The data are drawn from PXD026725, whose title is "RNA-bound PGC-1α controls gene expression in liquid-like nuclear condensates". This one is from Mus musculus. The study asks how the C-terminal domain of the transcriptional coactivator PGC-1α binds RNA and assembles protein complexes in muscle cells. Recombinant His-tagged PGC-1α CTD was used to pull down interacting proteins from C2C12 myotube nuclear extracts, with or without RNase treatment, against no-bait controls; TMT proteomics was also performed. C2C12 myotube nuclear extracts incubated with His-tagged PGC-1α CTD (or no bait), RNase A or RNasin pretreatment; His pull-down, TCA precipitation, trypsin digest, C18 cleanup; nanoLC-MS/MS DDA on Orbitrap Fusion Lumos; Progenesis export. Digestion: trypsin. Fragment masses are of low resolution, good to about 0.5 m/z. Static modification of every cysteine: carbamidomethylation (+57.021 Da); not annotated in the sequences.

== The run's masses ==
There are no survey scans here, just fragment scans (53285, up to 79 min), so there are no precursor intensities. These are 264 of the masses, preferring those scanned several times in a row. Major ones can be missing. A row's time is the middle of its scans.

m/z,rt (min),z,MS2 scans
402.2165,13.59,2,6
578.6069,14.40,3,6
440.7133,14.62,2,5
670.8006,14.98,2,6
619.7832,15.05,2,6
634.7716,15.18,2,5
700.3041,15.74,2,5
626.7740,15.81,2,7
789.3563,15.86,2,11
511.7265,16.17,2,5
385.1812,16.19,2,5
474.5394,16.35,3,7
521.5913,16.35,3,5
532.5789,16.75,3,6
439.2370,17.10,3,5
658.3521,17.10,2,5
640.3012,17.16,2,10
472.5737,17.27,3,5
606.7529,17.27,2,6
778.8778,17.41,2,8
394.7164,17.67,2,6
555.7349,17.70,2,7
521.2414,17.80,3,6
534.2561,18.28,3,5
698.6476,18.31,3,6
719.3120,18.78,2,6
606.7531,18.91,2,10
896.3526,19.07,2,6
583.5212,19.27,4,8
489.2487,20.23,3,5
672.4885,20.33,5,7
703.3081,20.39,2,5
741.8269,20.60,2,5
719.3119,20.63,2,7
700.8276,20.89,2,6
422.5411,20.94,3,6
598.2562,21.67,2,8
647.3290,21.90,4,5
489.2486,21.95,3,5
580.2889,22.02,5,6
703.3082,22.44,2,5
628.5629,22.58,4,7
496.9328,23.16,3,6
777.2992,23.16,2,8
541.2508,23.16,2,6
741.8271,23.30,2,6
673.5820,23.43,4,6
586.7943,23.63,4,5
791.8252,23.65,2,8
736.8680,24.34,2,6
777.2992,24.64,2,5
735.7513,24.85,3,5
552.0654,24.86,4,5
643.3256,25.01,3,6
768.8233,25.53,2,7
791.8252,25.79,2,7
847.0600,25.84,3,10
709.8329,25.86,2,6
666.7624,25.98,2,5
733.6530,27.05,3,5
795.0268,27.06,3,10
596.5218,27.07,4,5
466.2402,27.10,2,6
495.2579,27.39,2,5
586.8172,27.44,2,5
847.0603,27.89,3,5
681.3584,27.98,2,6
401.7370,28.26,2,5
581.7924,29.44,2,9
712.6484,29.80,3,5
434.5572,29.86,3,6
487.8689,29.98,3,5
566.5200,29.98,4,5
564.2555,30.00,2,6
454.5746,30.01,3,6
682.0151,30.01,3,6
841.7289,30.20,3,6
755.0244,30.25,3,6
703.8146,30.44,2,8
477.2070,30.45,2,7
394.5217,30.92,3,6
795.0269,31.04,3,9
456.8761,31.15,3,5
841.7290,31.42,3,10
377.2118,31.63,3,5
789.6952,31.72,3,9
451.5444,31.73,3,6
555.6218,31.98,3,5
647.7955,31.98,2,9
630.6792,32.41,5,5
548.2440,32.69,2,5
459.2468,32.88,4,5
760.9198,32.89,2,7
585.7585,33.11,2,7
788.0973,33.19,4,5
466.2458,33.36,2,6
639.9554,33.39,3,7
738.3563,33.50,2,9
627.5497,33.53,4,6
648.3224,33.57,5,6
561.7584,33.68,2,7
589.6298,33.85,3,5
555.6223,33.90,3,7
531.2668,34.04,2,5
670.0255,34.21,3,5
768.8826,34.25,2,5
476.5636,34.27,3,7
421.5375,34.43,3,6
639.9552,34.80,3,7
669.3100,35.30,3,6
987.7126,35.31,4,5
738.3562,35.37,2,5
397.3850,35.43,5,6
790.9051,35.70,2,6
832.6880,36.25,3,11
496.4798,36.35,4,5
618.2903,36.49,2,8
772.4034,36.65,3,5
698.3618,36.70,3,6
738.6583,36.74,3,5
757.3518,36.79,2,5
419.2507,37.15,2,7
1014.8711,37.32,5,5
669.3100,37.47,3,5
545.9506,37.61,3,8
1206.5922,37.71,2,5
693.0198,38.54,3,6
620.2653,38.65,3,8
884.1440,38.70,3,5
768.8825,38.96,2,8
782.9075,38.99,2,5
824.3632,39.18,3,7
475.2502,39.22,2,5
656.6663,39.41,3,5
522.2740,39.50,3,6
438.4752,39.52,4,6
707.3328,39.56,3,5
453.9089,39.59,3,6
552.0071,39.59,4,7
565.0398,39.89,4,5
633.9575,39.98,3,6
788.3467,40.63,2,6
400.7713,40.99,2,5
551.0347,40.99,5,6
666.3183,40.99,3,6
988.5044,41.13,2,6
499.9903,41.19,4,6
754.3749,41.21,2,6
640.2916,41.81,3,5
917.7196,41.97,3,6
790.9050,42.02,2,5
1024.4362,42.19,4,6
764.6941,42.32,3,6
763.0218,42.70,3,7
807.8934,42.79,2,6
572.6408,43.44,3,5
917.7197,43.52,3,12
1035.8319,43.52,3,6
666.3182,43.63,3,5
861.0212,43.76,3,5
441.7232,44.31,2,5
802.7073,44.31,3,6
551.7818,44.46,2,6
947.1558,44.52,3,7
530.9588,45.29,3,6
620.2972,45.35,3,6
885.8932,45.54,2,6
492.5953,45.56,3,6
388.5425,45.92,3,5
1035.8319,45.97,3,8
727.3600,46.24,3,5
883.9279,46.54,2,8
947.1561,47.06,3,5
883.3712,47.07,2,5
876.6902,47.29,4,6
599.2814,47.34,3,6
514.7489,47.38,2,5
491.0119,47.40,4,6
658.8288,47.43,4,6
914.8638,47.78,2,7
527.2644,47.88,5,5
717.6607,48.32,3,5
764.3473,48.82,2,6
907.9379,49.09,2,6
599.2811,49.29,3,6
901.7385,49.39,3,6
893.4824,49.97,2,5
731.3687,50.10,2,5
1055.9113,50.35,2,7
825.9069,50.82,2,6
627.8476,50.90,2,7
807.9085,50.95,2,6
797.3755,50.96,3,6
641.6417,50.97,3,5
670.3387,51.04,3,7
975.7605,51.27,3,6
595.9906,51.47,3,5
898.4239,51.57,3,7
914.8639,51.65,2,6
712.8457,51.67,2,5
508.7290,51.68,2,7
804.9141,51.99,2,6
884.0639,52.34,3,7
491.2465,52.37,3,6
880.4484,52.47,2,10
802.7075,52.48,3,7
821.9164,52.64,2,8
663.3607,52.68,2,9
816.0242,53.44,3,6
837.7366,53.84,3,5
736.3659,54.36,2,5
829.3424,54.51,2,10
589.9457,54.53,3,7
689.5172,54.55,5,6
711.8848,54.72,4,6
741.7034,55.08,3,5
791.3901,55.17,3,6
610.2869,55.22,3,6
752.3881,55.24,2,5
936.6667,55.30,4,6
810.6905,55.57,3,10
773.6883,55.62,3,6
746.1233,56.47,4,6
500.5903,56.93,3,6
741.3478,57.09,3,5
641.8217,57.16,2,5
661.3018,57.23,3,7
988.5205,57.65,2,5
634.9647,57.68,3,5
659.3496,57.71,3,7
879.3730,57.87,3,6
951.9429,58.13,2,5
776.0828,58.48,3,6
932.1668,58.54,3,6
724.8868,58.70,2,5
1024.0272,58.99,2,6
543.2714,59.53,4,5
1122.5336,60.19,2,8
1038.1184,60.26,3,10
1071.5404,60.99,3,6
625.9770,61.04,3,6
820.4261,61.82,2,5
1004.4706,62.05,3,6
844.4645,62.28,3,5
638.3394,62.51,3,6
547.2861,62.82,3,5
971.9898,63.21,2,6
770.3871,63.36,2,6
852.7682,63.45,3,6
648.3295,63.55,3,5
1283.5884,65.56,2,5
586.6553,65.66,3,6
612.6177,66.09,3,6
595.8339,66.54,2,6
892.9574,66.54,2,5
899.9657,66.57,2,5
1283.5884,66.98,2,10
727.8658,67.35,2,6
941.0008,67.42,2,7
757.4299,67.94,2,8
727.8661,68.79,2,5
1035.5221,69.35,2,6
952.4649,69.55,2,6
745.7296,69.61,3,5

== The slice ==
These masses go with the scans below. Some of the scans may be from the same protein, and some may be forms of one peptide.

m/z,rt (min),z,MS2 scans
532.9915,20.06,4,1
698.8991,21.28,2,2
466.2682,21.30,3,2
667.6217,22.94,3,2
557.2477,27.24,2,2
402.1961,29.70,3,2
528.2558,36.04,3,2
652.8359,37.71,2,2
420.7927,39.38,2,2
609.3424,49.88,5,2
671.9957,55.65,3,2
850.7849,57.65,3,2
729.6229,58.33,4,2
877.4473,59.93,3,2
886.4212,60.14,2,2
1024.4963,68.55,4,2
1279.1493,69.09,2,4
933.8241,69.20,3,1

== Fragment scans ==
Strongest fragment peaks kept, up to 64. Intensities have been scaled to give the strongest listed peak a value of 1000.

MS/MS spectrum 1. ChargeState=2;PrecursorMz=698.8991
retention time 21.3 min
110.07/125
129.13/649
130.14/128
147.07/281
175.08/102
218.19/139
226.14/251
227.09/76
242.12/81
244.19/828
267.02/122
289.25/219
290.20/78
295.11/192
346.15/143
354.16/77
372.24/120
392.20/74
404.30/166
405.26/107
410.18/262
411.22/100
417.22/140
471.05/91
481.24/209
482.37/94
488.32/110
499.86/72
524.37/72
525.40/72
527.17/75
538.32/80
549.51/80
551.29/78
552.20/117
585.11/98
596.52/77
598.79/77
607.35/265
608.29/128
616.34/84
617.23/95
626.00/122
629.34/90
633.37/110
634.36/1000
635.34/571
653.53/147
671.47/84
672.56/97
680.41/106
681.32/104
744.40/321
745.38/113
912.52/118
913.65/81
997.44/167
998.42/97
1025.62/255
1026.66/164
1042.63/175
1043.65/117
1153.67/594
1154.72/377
Matched peaks: {"129.13": "y1-H2O", "147.07": "y1", "226.14": "y2-H2O", "244.19": "y2", "354.16": "b4-H2O", "372.24": "b4 or y3", "538.32": "y5-H2O", "598.79": "y11^2", "626.00": "b12^2", "629.34": "b6", "653.53": "y6", "744.40": "b7", "745.38": "b7+i", "912.52": "b9", "913.65": "b9+i", "1025.62": "y9", "1026.66": "y9+i", "1153.67": "b11", "1154.72": "b11+i"}
Sequence: LSGNTRDPALKPK
Certainty: very strong
Source protein: RNA demethylase ALKBH5 (Alkbh5, Q3TSG4)

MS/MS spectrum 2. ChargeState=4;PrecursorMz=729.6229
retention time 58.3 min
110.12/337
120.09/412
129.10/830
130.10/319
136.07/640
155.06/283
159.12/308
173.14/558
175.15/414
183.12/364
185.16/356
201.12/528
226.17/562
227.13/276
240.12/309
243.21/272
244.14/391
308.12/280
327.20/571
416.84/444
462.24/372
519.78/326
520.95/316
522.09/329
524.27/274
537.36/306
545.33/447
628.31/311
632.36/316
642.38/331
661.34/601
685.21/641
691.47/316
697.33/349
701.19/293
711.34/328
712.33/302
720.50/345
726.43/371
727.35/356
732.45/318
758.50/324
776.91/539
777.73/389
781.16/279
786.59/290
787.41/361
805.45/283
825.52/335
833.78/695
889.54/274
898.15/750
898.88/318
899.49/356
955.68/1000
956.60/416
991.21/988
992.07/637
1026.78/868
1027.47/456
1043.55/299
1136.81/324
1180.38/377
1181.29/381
Matched peaks: {"110.12": "Imm-H", "136.07": "Imm-Y", "175.15": "y1", "244.14": "b3", "545.33": "y4", "661.34": "y16^3", "701.19": "b8", "781.16": "y20-H2O^3", "833.78": "y13^2", "898.15": "y14^2", "955.68": "y15^2", "991.21": "y16^2", "1026.78": "y17^2", "1136.81": "y19^2", "1180.38": "y20^2"}
Sequence: GSVTVLSGYAADEITHCIRPQDIKER
Certainty: very strong
Source protein: RNA demethylase ALKBH5 (Alkbh5, Q3TSG4)

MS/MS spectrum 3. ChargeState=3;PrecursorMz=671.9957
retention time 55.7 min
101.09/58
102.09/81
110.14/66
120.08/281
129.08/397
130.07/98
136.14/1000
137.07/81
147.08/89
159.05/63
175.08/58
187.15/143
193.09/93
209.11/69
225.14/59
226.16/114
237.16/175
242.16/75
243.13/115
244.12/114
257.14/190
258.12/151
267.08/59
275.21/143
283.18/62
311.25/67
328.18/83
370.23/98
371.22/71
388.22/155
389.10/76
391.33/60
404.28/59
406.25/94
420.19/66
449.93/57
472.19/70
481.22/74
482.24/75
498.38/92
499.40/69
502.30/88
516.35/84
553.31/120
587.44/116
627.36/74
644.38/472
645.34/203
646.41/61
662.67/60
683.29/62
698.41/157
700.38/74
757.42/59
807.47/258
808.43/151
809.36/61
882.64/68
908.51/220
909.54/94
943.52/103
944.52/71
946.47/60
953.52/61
Matched peaks: {"120.08": "Imm-F", "129.08": "y1-H2O", "136.14": "Imm-Y", "147.08": "y1", "225.14": "b2-H2O", "226.16": "b2-NH3", "243.13": "b2", "257.14": "y2-H2O", "275.21": "y2", "370.23": "y3-H2O", "388.22": "y3 or b3-H2O", "404.28": "y7^2", "406.25": "b3", "472.19": "b8^2", "498.38": "y4-H2O", "516.35": "y4", "553.31": "b4", "587.44": "y5", "627.36": "y6-NH3", "644.38": "y6", "645.34": "y6+i", "683.29": "b5-NH3", "700.38": "b5", "757.42": "b6", "807.47": "y7", "808.43": "y7+i", "908.51": "y8", "909.54": "y8+i", "943.52": "b8", "944.52": "b8+i"}
Sequence: NKYFFGEGYTYGAQLQK
Certainty: very strong
Source protein: RNA demethylase ALKBH5 (Alkbh5, Q3TSG4)

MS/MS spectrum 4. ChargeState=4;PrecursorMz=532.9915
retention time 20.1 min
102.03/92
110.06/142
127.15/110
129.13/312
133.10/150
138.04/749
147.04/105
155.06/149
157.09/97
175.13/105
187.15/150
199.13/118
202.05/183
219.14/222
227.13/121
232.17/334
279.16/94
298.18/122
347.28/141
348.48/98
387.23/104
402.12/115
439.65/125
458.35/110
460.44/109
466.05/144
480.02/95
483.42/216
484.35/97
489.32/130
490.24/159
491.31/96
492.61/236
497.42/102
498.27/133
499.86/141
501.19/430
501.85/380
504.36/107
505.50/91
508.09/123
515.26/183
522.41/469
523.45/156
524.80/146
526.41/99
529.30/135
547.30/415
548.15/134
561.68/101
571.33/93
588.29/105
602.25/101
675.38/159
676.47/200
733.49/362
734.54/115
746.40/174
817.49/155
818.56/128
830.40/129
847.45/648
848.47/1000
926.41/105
Matched peaks: {"129.13": "y1-H2O", "147.04": "y1", "199.13": "b2-NH3", "298.18": "b5^2", "387.23": "y3-NH3", "483.42": "y13^3 or y4-H2O", "490.24": "b4-H2O", "501.19": "y4", "508.09": "b4", "522.41": "y10^2", "571.33": "y5-NH3", "588.29": "y5", "602.25": "y11^2", "675.38": "y6", "746.40": "y7", "817.49": "y8", "926.41": "b8"}
Sequence: KSYESSEDCPEAASSPTRK
Certainty: very strong
Source protein: RNA demethylase ALKBH5 (Alkbh5, Q3TSG4)

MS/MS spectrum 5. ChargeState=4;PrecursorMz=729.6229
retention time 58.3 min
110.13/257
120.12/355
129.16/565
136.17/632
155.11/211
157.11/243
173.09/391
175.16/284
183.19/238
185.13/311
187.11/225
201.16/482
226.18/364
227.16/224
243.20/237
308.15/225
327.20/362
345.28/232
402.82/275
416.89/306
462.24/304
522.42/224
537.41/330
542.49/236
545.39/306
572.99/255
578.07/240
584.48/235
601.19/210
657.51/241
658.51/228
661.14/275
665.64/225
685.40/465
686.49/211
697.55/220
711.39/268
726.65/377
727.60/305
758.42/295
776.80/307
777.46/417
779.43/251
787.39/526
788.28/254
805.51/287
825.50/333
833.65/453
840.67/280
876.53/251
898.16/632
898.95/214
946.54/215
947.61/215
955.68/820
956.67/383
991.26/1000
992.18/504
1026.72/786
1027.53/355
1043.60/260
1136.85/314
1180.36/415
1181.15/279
Same precursor as scan 2 and at about the same time. Recurring here: that scan's y13^2, y14^2, y15^2, y16^2, y16^3, y17^2, y19^2 and y20^2.
Matched peaks: {"110.13": "Imm-H", "136.17": "Imm-Y", "157.11": "y1-H2O", "175.16": "y1", "327.20": "b4-H2O", "345.28": "b4", "545.39": "y4", "578.07": "y9^2", "661.14": "y16^3", "726.65": "y11^2", "758.42": "y19^3", "787.39": "y20^3", "833.65": "y13^2", "898.16": "y14^2", "946.54": "y15-H2O^2", "955.68": "y15^2", "991.26": "y16^2", "1026.72": "y17^2", "1136.85": "y19^2", "1180.36": "y20^2"}
Sequence: GSVTVLSGYAADEITHCIRPQDIKER
Certainty: very strong
Source protein: RNA demethylase ALKBH5 (Alkbh5, Q3TSG4)

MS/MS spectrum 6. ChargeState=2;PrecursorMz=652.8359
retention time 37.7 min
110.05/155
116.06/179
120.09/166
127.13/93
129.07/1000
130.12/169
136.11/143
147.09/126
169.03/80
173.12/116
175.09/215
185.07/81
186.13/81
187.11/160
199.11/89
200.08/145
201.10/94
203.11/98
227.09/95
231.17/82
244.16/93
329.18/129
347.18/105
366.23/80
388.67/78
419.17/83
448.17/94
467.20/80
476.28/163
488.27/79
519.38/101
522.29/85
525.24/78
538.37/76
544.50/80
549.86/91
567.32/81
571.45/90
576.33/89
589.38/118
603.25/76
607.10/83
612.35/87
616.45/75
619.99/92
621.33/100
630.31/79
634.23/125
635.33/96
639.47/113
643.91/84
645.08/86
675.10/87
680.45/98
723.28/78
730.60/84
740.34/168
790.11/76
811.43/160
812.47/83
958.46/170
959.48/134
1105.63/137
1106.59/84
Matched peaks: {"120.09": "Imm-F", "129.07": "y1-H2O", "136.11": "Imm-Y", "147.09": "y1", "200.08": "b2", "329.18": "b3-H2O", "347.18": "b3", "419.17": "y4", "476.28": "y5 or b4-H2O", "621.33": "y6-H2O", "643.91": "precursor-H2O^2", "723.28": "y7-NH3", "740.34": "y7", "811.43": "y8", "812.47": "y8+i", "958.46": "y9", "1105.63": "y10", "1106.59": "y10+i"}
Sequence: AKFFATYGSGQK
Certainty: very strong
Source protein: Small ribosomal subunit protein mS23 (Mrps23, Q8VE22)

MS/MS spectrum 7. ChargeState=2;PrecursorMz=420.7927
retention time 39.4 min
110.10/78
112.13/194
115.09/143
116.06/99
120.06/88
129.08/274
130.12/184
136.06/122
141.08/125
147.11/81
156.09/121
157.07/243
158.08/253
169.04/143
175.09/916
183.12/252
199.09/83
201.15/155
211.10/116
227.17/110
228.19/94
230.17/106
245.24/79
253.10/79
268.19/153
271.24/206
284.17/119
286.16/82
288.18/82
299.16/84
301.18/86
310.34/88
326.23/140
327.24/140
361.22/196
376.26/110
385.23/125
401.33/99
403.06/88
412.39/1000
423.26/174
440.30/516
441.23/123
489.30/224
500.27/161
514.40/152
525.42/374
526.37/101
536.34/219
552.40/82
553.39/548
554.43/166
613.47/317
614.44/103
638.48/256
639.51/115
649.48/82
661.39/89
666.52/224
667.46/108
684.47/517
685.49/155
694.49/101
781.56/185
Matched peaks: {"129.08": "a1", "157.07": "y1-H2O", "158.08": "y1-NH3", "175.09": "y1", "211.10": "b2-NH3", "228.19": "b2", "288.18": "y2", "299.16": "a3", "327.24": "b3", "401.33": "y3", "423.26": "b4-NH3", "440.30": "b4", "441.23": "b4+i", "514.40": "y4", "536.34": "b5-NH3", "553.39": "b5", "554.43": "b5+i", "613.47": "y5", "614.44": "y5+i", "649.48": "b6-NH3", "666.52": "b6", "684.47": "y6", "685.49": "y6+i"}
Sequence: RAVIILR
Certainty: very strong
Source protein: RNA demethylase ALKBH5 (Alkbh5, Q3TSG4) (or a close relative)

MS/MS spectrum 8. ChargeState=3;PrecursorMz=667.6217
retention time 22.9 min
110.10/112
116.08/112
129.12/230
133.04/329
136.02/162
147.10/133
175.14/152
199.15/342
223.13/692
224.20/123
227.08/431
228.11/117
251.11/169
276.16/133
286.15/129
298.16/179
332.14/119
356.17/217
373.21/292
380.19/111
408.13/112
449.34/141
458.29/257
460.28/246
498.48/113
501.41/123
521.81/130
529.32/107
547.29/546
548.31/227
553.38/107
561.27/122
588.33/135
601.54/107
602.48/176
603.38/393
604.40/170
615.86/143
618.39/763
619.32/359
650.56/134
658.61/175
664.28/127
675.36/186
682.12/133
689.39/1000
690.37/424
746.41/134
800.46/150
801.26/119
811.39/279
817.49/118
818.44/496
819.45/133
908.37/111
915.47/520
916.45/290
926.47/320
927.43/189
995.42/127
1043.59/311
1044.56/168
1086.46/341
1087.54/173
Against scan 4, the neutral mass is about 128.09 Da lighter. The peaks in common include that scan's b5^2 and b8. Moved by the same mass: that scan's y4 to 373.21 (y3 here), y5 to 460.28 (y4 here), y6 to 547.29 (y5 here), y7 to 618.39 (y6 here), y8 to 689.39 (y7 here).
Matched peaks: {"136.02": "Imm-Y", "175.14": "y1", "199.15": "b2-NH3", "276.16": "y2", "298.16": "b5^2", "373.21": "y3", "458.29": "y9^2", "460.28": "y4", "529.32": "y5-H2O or y10-H2O^2", "547.29": "y5", "548.31": "y5+i", "618.39": "y6", "619.32": "y6+i", "664.28": "b6-H2O", "689.39": "y7", "690.37": "y7+i", "800.46": "y8-H2O", "811.39": "b7", "818.44": "y8", "819.45": "y8+i", "908.37": "b8-H2O", "915.47": "y9", "916.45": "y9+i", "926.47": "b8", "927.43": "b8+i", "1086.46": "b9", "1087.54": "b9+i"}
Sequence: KSYESSEDCPEAASSPTR
Certainty: very strong
Source protein: RNA demethylase ALKBH5 (Alkbh5, Q3TSG4)

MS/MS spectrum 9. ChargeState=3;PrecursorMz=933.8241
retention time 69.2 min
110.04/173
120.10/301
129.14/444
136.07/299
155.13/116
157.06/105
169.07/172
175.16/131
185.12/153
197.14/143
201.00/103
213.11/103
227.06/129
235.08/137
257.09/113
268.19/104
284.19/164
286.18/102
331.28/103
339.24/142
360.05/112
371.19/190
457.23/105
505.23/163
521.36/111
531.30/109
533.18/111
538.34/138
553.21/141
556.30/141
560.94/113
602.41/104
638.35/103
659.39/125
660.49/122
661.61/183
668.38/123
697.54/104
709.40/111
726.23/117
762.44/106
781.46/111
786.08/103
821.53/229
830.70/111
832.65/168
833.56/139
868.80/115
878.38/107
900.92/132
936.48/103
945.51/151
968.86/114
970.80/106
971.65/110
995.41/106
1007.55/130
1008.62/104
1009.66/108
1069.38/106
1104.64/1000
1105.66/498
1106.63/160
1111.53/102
Matched peaks: {"120.10": "Imm-F", "136.07": "Imm-Y", "175.16": "y1", "457.23": "b5", "538.34": "b6-H2O", "556.30": "b6", "821.53": "y7", "936.48": "y8", "945.51": "b9", "1007.55": "y9", "1008.62": "y9+i", "1104.64": "y10", "1105.66": "y10+i"}
Sequence: AAEKGVYIIGSSGFDSIPADLGVLYTR
Certainty: strong
Source protein: Saccharopine dehydrogenase-like oxidoreductase (Sccpdh, Q8R127)

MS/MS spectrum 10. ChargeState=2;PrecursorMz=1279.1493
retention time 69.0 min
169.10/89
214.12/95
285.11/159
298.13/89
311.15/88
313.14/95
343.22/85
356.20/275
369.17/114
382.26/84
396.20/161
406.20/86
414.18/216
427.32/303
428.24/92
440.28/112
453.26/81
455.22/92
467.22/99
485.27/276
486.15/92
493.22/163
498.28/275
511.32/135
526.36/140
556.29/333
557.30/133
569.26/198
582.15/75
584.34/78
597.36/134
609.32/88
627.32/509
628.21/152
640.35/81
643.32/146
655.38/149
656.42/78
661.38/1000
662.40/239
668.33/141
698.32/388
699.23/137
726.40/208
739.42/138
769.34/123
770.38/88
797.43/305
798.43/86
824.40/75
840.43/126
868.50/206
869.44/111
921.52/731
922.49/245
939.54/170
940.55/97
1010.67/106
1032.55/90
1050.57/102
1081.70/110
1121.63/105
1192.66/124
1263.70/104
Matched peaks: {"343.22": "b4", "396.20": "b5-H2O", "406.20": "y4", "414.18": "b5", "467.22": "b6-H2O", "485.27": "b6", "486.15": "b6+i", "493.22": "y5", "556.29": "b7", "557.30": "b7+i", "609.32": "b8-H2O", "627.32": "b8", "628.21": "b8+i", "643.32": "y7-H2O", "661.38": "y7", "662.40": "y7+i", "698.32": "b9", "699.23": "b9+i", "797.43": "b10", "798.43": "b10+i", "824.40": "y8", "840.43": "a11", "868.50": "b11", "869.44": "b11+i", "921.52": "y9", "922.49": "y9+i", "939.54": "b12", "940.55": "b12+i", "1010.67": "b13", "1032.55": "y10-H2O", "1050.57": "y10", "1081.70": "b14", "1121.63": "y11", "1192.66": "y12", "1263.70": "y13"}
Sequence: EAAAAAAAAVAAAAAAAAAAEPYPASGTTK
Certainty: very strong
Source protein: RNA demethylase ALKBH5 (Alkbh5, Q3TSG4)

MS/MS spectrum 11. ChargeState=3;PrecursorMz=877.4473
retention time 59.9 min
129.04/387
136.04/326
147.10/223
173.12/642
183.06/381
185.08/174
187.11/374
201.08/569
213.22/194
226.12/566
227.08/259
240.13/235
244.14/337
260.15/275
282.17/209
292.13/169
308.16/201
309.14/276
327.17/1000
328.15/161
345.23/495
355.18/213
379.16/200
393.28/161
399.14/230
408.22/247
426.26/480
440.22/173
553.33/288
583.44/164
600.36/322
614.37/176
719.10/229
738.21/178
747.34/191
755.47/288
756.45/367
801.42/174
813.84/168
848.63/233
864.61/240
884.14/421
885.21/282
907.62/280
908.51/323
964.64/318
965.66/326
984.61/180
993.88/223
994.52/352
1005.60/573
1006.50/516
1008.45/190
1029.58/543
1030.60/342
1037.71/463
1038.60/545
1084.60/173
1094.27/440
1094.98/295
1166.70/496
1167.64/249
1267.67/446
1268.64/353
Against scan 2, the neutral mass is about 285.14 Da lighter. The peaks in common include that scan's b3. Moved by the same mass, divided by the ion's charge: that scan's y4 to 260.15 (y2 here), y14^2 to 755.47 (y12^2 here), y16^2 to 848.63 (y14^2 here), y17^2 to 884.14 (y15^2 here), y19^2 to 993.88 (y17^2 here).
Matched peaks: {"129.04": "y1-H2O", "136.04": "Imm-Y", "147.10": "y1", "226.12": "b3-H2O", "244.14": "b3", "260.15": "y2", "327.17": "b4-H2O", "345.23": "b4", "426.26": "b5-H2O", "600.36": "y5", "755.47": "y12^2", "756.45": "y6", "801.42": "b16^2", "848.63": "y14^2", "884.14": "y15^2", "965.66": "y16^2", "993.88": "y17^2", "1029.58": "y8", "1030.60": "y8+i", "1037.71": "y18^2", "1094.27": "y19^2", "1166.70": "y9", "1167.64": "y9+i", "1267.67": "y10", "1268.64": "y10+i"}
Sequence: GSVTVLSGYAADEITHCIRPQDIK
Certainty: very strong
Source protein: RNA demethylase ALKBH5 (Alkbh5, Q3TSG4)

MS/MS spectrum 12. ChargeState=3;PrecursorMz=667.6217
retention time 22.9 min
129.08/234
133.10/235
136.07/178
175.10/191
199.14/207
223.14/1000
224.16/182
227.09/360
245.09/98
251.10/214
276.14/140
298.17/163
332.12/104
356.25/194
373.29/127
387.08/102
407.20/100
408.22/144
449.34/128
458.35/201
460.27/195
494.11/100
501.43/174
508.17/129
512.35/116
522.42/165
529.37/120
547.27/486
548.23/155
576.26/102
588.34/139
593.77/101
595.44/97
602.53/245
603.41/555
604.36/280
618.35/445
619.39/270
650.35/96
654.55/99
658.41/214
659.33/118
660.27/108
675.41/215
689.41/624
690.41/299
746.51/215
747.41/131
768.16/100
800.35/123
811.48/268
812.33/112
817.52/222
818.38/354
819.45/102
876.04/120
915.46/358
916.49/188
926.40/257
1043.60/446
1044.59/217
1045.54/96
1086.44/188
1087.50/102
The same precursor as scan 8 and at about the same time. The peaks in common include that scan's y3, y4, y5, y6, y7, y8, y9 and y9^2.
Matched peaks: {"136.07": "Imm-Y", "175.10": "y1", "199.14": "b2-NH3", "276.14": "y2", "298.17": "b5^2", "356.25": "y3-NH3", "373.29": "y3", "458.35": "y9^2", "460.27": "y4", "508.17": "b4", "529.37": "y10-H2O^2 or y5-H2O", "547.27": "y5", "548.23": "y5+i", "618.35": "y6", "689.41": "y7", "690.41": "y7+i", "818.38": "y8", "819.45": "y8+i", "915.46": "y9", "916.49": "y9+i", "926.40": "b8", "1086.44": "b9", "1087.50": "b9+i"}
Sequence: KSYESSEDCPEAASSPTR
Certainty: strong
Source protein: RNA demethylase ALKBH5 (Alkbh5, Q3TSG4)

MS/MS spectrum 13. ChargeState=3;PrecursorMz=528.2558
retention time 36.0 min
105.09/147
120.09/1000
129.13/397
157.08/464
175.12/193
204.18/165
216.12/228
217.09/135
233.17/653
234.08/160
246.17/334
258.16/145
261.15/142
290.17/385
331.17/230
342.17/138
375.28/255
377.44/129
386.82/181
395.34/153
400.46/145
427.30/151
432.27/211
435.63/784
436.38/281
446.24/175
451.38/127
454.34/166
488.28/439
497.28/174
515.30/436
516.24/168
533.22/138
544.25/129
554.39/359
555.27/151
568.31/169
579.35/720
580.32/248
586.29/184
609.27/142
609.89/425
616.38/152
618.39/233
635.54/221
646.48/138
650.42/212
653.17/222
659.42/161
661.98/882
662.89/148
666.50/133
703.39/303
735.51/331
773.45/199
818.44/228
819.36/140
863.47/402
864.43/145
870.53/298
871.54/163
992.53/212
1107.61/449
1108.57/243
Matched peaks: {"120.09": "Imm-F", "157.08": "y1-H2O", "175.12": "y1", "233.17": "a2", "246.17": "y2", "261.15": "b2", "375.28": "y3", "432.27": "y7^2", "488.28": "y4", "554.39": "y9^2", "616.38": "y5", "618.39": "y10^2", "661.98": "y11^2", "703.39": "y6", "735.51": "y12^2", "863.47": "y7", "864.43": "y7+i", "992.53": "y8", "1107.61": "y9", "1108.57": "y9+i"}
Sequence: LFSQDECSKIEAR
Certainty: very strong
Source protein: RNA demethylase ALKBH5 (Alkbh5, Q3TSG4)

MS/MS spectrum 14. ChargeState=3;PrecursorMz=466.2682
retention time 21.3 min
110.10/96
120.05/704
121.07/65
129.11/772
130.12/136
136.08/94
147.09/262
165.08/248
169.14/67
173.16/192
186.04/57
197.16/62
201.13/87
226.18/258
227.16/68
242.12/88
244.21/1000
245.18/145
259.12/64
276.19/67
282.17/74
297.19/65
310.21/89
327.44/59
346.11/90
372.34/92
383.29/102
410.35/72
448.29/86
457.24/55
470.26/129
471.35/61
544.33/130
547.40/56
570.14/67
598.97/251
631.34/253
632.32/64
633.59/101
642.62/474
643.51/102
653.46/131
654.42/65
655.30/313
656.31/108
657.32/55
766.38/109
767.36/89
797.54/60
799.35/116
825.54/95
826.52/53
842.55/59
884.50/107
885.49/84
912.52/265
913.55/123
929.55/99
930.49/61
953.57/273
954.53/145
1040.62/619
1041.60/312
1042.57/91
Same neutral mass as scan 1, in a different charge state and at about the same time. The peaks in common include scan 1's b9, y1, y2, y6 and y11^2.
Matched peaks: {"129.11": "y1-H2O", "147.09": "y1", "173.16": "a2", "201.13": "b2", "226.18": "y2-H2O", "244.21": "y2", "327.44": "y6^2", "372.34": "y3 or b4", "598.97": "y11^2", "633.59": "y12-H2O^2", "642.62": "y12^2", "653.46": "y6", "654.42": "y6+i", "912.52": "b9", "913.55": "b9+i"}
Sequence: LSGNTRDPALKPK
Certainty: very strong
Source protein: RNA demethylase ALKBH5 (Alkbh5, Q3TSG4)

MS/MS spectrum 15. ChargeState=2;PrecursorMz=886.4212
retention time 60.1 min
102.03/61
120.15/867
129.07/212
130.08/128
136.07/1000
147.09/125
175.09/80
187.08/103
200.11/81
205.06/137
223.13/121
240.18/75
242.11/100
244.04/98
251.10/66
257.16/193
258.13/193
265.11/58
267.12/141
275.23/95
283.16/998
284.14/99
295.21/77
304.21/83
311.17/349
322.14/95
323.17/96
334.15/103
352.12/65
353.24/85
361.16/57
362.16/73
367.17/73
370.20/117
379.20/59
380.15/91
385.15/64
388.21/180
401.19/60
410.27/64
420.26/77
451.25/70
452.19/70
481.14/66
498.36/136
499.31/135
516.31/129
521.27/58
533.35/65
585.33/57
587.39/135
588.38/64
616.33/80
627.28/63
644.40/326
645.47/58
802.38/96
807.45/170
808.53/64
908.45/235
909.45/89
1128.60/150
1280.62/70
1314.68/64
Relative to scan 3, this peptide measures about 242.14 Da lighter. Recurring here: scan 3's y1, y2, y4, y5, y6, y7 and y8. Shifted by that mass: that scan's b4 to 311.17 (b2 here).
Matched peaks: {"120.15": "Imm-F", "129.07": "y1-H2O", "147.09": "y1", "257.16": "y2-H2O", "258.13": "y2-NH3", "275.23": "y2", "283.16": "a2", "311.17": "b2", "370.20": "y3-H2O", "388.21": "y3", "498.36": "y4-H2O", "516.31": "y4", "587.39": "y5", "588.38": "y5+i", "616.33": "a5", "644.40": "y6", "645.47": "y6+i", "807.45": "y7", "808.53": "y7+i", "908.45": "y8", "909.45": "y8+i", "1128.60": "y10", "1314.68": "y12"}
Sequence: YFFGEGYTYGAQLQK
Certainty: very strong
Source protein: RNA demethylase ALKBH5 (Alkbh5, Q3TSG4)

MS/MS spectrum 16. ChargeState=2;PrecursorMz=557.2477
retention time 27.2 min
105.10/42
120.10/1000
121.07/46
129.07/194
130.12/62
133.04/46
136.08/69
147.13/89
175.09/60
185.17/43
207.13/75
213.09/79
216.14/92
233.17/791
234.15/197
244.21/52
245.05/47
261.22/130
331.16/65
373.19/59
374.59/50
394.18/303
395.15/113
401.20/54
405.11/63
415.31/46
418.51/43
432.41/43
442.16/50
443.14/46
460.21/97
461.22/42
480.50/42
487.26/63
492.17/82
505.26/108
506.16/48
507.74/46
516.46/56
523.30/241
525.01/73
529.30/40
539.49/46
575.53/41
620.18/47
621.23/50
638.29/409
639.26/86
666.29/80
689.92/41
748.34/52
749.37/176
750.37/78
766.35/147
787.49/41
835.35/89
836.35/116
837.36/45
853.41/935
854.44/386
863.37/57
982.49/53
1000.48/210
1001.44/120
Relative to scan 13, this peptide measures about 469.26 Da lighter. Shared peaks include scan 13's b2. Shifted by that mass: that scan's y5 to 147.13 (y1 here), y6 to 234.15 (y2 here), y7 to 394.18 (y3 here), y8 to 523.30 (y4 here), y9 to 638.29 (y5 here).
Matched peaks: {"120.10": "Imm-F", "129.07": "y1-H2O", "147.13": "y1", "216.14": "y2-H2O", "233.17": "a2", "234.15": "y2", "261.22": "b2", "394.18": "y3", "395.15": "y3+i", "505.26": "y4-H2O", "523.30": "y4", "620.18": "y5-H2O", "621.23": "y5-NH3", "638.29": "y5", "639.26": "y5+i", "748.34": "y6-H2O", "749.37": "y6-NH3", "750.37": "y6-NH3+i", "766.35": "y6", "835.35": "y7-H2O", "836.35": "y7-NH3", "837.36": "y7-NH3+i", "853.41": "y7", "854.44": "y7+i", "863.37": "b7-NH3", "982.49": "y8-H2O", "1000.48": "y8", "1001.44": "y8+i"}
Sequence: LFSQDECSK
Certainty: very strong
Source protein: RNA demethylase ALKBH5 (Alkbh5, Q3TSG4)

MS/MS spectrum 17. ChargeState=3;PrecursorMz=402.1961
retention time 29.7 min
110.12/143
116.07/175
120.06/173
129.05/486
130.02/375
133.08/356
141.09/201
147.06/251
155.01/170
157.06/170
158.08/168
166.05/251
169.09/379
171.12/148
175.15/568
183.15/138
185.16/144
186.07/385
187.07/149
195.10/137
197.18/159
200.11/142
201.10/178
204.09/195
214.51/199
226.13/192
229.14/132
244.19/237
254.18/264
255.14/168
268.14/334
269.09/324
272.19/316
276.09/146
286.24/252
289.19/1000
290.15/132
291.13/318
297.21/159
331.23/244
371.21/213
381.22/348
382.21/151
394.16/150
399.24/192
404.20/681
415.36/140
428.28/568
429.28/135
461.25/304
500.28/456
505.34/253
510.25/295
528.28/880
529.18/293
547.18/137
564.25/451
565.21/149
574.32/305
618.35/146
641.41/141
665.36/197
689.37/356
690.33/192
Matched peaks: no ion series assigned
Sequence: no confident match

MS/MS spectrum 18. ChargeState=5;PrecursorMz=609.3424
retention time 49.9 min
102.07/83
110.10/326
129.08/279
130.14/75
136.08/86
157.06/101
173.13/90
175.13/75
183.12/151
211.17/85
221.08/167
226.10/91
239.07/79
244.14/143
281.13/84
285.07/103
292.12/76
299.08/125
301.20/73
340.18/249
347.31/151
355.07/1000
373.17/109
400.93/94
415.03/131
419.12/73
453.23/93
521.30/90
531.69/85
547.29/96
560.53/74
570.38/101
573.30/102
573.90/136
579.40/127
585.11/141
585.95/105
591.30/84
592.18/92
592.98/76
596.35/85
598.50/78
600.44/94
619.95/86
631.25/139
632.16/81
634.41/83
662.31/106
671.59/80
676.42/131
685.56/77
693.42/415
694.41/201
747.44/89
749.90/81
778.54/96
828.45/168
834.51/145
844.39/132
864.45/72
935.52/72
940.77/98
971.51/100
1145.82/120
Matched peaks: no ion series assigned
Sequence: no confident match

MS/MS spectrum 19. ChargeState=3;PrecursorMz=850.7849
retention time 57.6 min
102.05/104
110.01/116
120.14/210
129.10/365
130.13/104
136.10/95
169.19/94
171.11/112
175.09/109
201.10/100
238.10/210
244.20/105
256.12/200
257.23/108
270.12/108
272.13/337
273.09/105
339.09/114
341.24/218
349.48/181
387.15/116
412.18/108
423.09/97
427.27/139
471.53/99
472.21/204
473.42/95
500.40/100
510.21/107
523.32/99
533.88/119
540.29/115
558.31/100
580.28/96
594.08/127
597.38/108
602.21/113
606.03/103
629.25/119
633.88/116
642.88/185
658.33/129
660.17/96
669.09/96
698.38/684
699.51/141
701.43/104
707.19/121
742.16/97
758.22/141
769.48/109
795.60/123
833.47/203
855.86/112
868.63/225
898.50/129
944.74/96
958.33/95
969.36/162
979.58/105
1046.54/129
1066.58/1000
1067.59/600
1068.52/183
Matched peaks: {"175.09": "y1", "201.10": "y3^2 or b4^2", "244.20": "b5^2", "272.13": "y2", "472.21": "y4", "523.32": "b11^2", "533.88": "y10^2", "698.38": "y6", "699.51": "y6+i", "969.36": "y9", "1066.58": "y10", "1067.59": "y10+i"}
Sequence: LKASSLAASESPASALPTGIPEAEPR
Certainty: very strong
Source protein: NHS-like protein 3 (Nhsl3, A2A7S8)

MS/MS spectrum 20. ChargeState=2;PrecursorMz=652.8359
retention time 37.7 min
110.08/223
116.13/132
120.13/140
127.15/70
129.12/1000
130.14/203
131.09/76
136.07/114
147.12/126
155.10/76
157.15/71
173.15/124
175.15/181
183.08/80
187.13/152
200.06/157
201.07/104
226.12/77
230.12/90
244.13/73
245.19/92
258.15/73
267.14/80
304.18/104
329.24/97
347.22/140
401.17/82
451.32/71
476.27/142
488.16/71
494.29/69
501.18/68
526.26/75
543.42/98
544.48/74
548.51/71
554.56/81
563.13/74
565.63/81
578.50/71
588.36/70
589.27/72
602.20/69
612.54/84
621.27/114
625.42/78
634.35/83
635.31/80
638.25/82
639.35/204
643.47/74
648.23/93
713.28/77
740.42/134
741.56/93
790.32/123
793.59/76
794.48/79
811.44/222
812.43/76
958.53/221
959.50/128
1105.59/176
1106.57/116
The same precursor as scan 6 and at about the same time. Recurring here: that scan's b2, b3, y1, y7, y8, y9 and y10.
Matched peaks: {"120.13": "Imm-F", "129.12": "y1-H2O", "136.07": "Imm-Y", "147.12": "y1", "183.08": "b2-NH3", "200.06": "b2", "258.15": "y2-NH3", "329.24": "b3-H2O", "347.22": "b3", "401.17": "y4-H2O", "476.27": "y5 or b4-H2O", "494.29": "b4", "639.35": "y6", "740.42": "y7", "794.48": "y8-NH3", "811.44": "y8", "958.53": "y9", "959.50": "y9+i", "1105.59": "y10", "1106.57": "y10+i"}
Sequence: AKFFATYGSGQK
Certainty: very strong
Source protein: Small ribosomal subunit protein mS23 (Mrps23, Q8VE22)

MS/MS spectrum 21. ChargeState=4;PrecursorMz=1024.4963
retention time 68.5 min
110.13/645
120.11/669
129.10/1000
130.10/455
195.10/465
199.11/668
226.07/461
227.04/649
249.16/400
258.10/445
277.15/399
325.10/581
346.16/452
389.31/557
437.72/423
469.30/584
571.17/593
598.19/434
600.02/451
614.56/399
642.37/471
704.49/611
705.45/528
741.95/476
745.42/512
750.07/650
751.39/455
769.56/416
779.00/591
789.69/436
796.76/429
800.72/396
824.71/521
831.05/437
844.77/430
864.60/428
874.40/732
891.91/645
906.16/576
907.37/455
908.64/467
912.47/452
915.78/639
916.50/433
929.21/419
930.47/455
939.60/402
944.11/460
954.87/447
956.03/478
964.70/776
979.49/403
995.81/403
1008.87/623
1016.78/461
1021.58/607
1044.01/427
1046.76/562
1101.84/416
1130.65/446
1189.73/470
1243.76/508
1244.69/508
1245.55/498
Matched peaks: {"110.13": "Imm-H", "120.11": "Imm-F", "249.16": "a2", "277.15": "b2", "346.16": "a3", "389.31": "y3", "704.49": "y6", "745.42": "b6", "930.47": "y8", "1021.58": "b8", "1130.65": "y20^2", "1189.73": "y10"}
Sequence: M[Oxidation]EPENKYLPELM[Oxidation]AEKDSLDPSFTHAMQLLSVEIEK
Certainty: strong
Source protein: KH domain-containing, RNA-binding, signal transduction-associated protein 1 (Khdrbs1, Q60749)

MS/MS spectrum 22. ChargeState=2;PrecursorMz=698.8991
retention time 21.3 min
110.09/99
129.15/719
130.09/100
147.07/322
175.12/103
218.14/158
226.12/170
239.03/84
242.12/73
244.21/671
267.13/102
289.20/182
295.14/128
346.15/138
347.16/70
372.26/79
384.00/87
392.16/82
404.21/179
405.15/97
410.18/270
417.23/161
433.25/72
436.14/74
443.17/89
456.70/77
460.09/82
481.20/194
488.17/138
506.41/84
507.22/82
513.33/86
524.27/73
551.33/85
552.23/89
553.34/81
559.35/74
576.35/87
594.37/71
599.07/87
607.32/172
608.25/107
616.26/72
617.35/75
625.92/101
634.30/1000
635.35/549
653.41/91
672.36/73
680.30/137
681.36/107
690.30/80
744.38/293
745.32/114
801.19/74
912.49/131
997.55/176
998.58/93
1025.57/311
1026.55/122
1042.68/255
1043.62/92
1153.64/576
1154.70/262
The same precursor as scan 1 and at about the same time. The peaks in common include that scan's b7, b9, b11, b12^2, y1, y2, y6 and y11^2.
Matched peaks: {"129.15": "y1-H2O", "147.07": "y1", "226.12": "y2-H2O", "244.21": "y2", "456.70": "b9^2", "513.33": "y9^2 or b10^2", "599.07": "y11^2", "625.92": "b12^2", "653.41": "y6", "744.38": "b7", "745.32": "b7+i", "912.49": "b9", "997.55": "a10", "1025.57": "y9 or b10", "1153.64": "b11", "1154.70": "b11+i"}
Sequence: LSGNTRDPALKPK
Certainty: very strong
Source protein: RNA demethylase ALKBH5 (Alkbh5, Q3TSG4)

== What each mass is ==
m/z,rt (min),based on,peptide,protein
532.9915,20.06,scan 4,KSYESSEDCPEAASSPTRK,Alkbh5
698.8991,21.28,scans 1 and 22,LSGNTRDPALKPK,Alkbh5
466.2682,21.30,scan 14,LSGNTRDPALKPK,Alkbh5
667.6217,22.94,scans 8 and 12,KSYESSEDCPEAASSPTR,Alkbh5
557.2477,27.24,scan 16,LFSQDECSK,Alkbh5
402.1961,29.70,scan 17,unassigned,-
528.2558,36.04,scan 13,LFSQDECSKIEAR,Alkbh5
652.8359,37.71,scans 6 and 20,AKFFATYGSGQK,Mrps23
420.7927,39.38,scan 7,RAVIILR,Alkbh5 (or a close relative)
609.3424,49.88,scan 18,unassigned,-
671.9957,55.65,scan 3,NKYFFGEGYTYGAQLQK,Alkbh5
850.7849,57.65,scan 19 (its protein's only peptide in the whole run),LKASSLAASESPASALPTGIPEAEPR,Nhsl3 (rests on one peptide)
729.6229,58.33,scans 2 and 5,GSVTVLSGYAADEITHCIRPQDIKER,Alkbh5
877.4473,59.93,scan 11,GSVTVLSGYAADEITHCIRPQDIK,Alkbh5
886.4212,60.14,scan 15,YFFGEGYTYGAQLQK,Alkbh5
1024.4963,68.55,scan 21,M[Oxidation]EPENKYLPELM[Oxidation]AEKDSLDPSFTHAMQLLSVEIEK,Khdrbs1
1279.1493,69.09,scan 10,EAAAAAAAAVAAAAAAAAAAEPYPASGTTK,Alkbh5
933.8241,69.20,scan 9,AAEKGVYIIGSSGFDSIPADLGVLYTR,Sccpdh

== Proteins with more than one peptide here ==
- Scans 1, 2, 3, 4, 5, 7, 8, 10, 11, 12, 13, 14, 15, 16 and 22: 11 peptides of RNA demethylase ALKBH5 (Alkbh5, Q3TSG4). These scans cover residues 29-58, 95-107, 132-148, 252-284, 312-324 and 371-389 of its 395 residues. 1 of the peptides could also come from a close relative.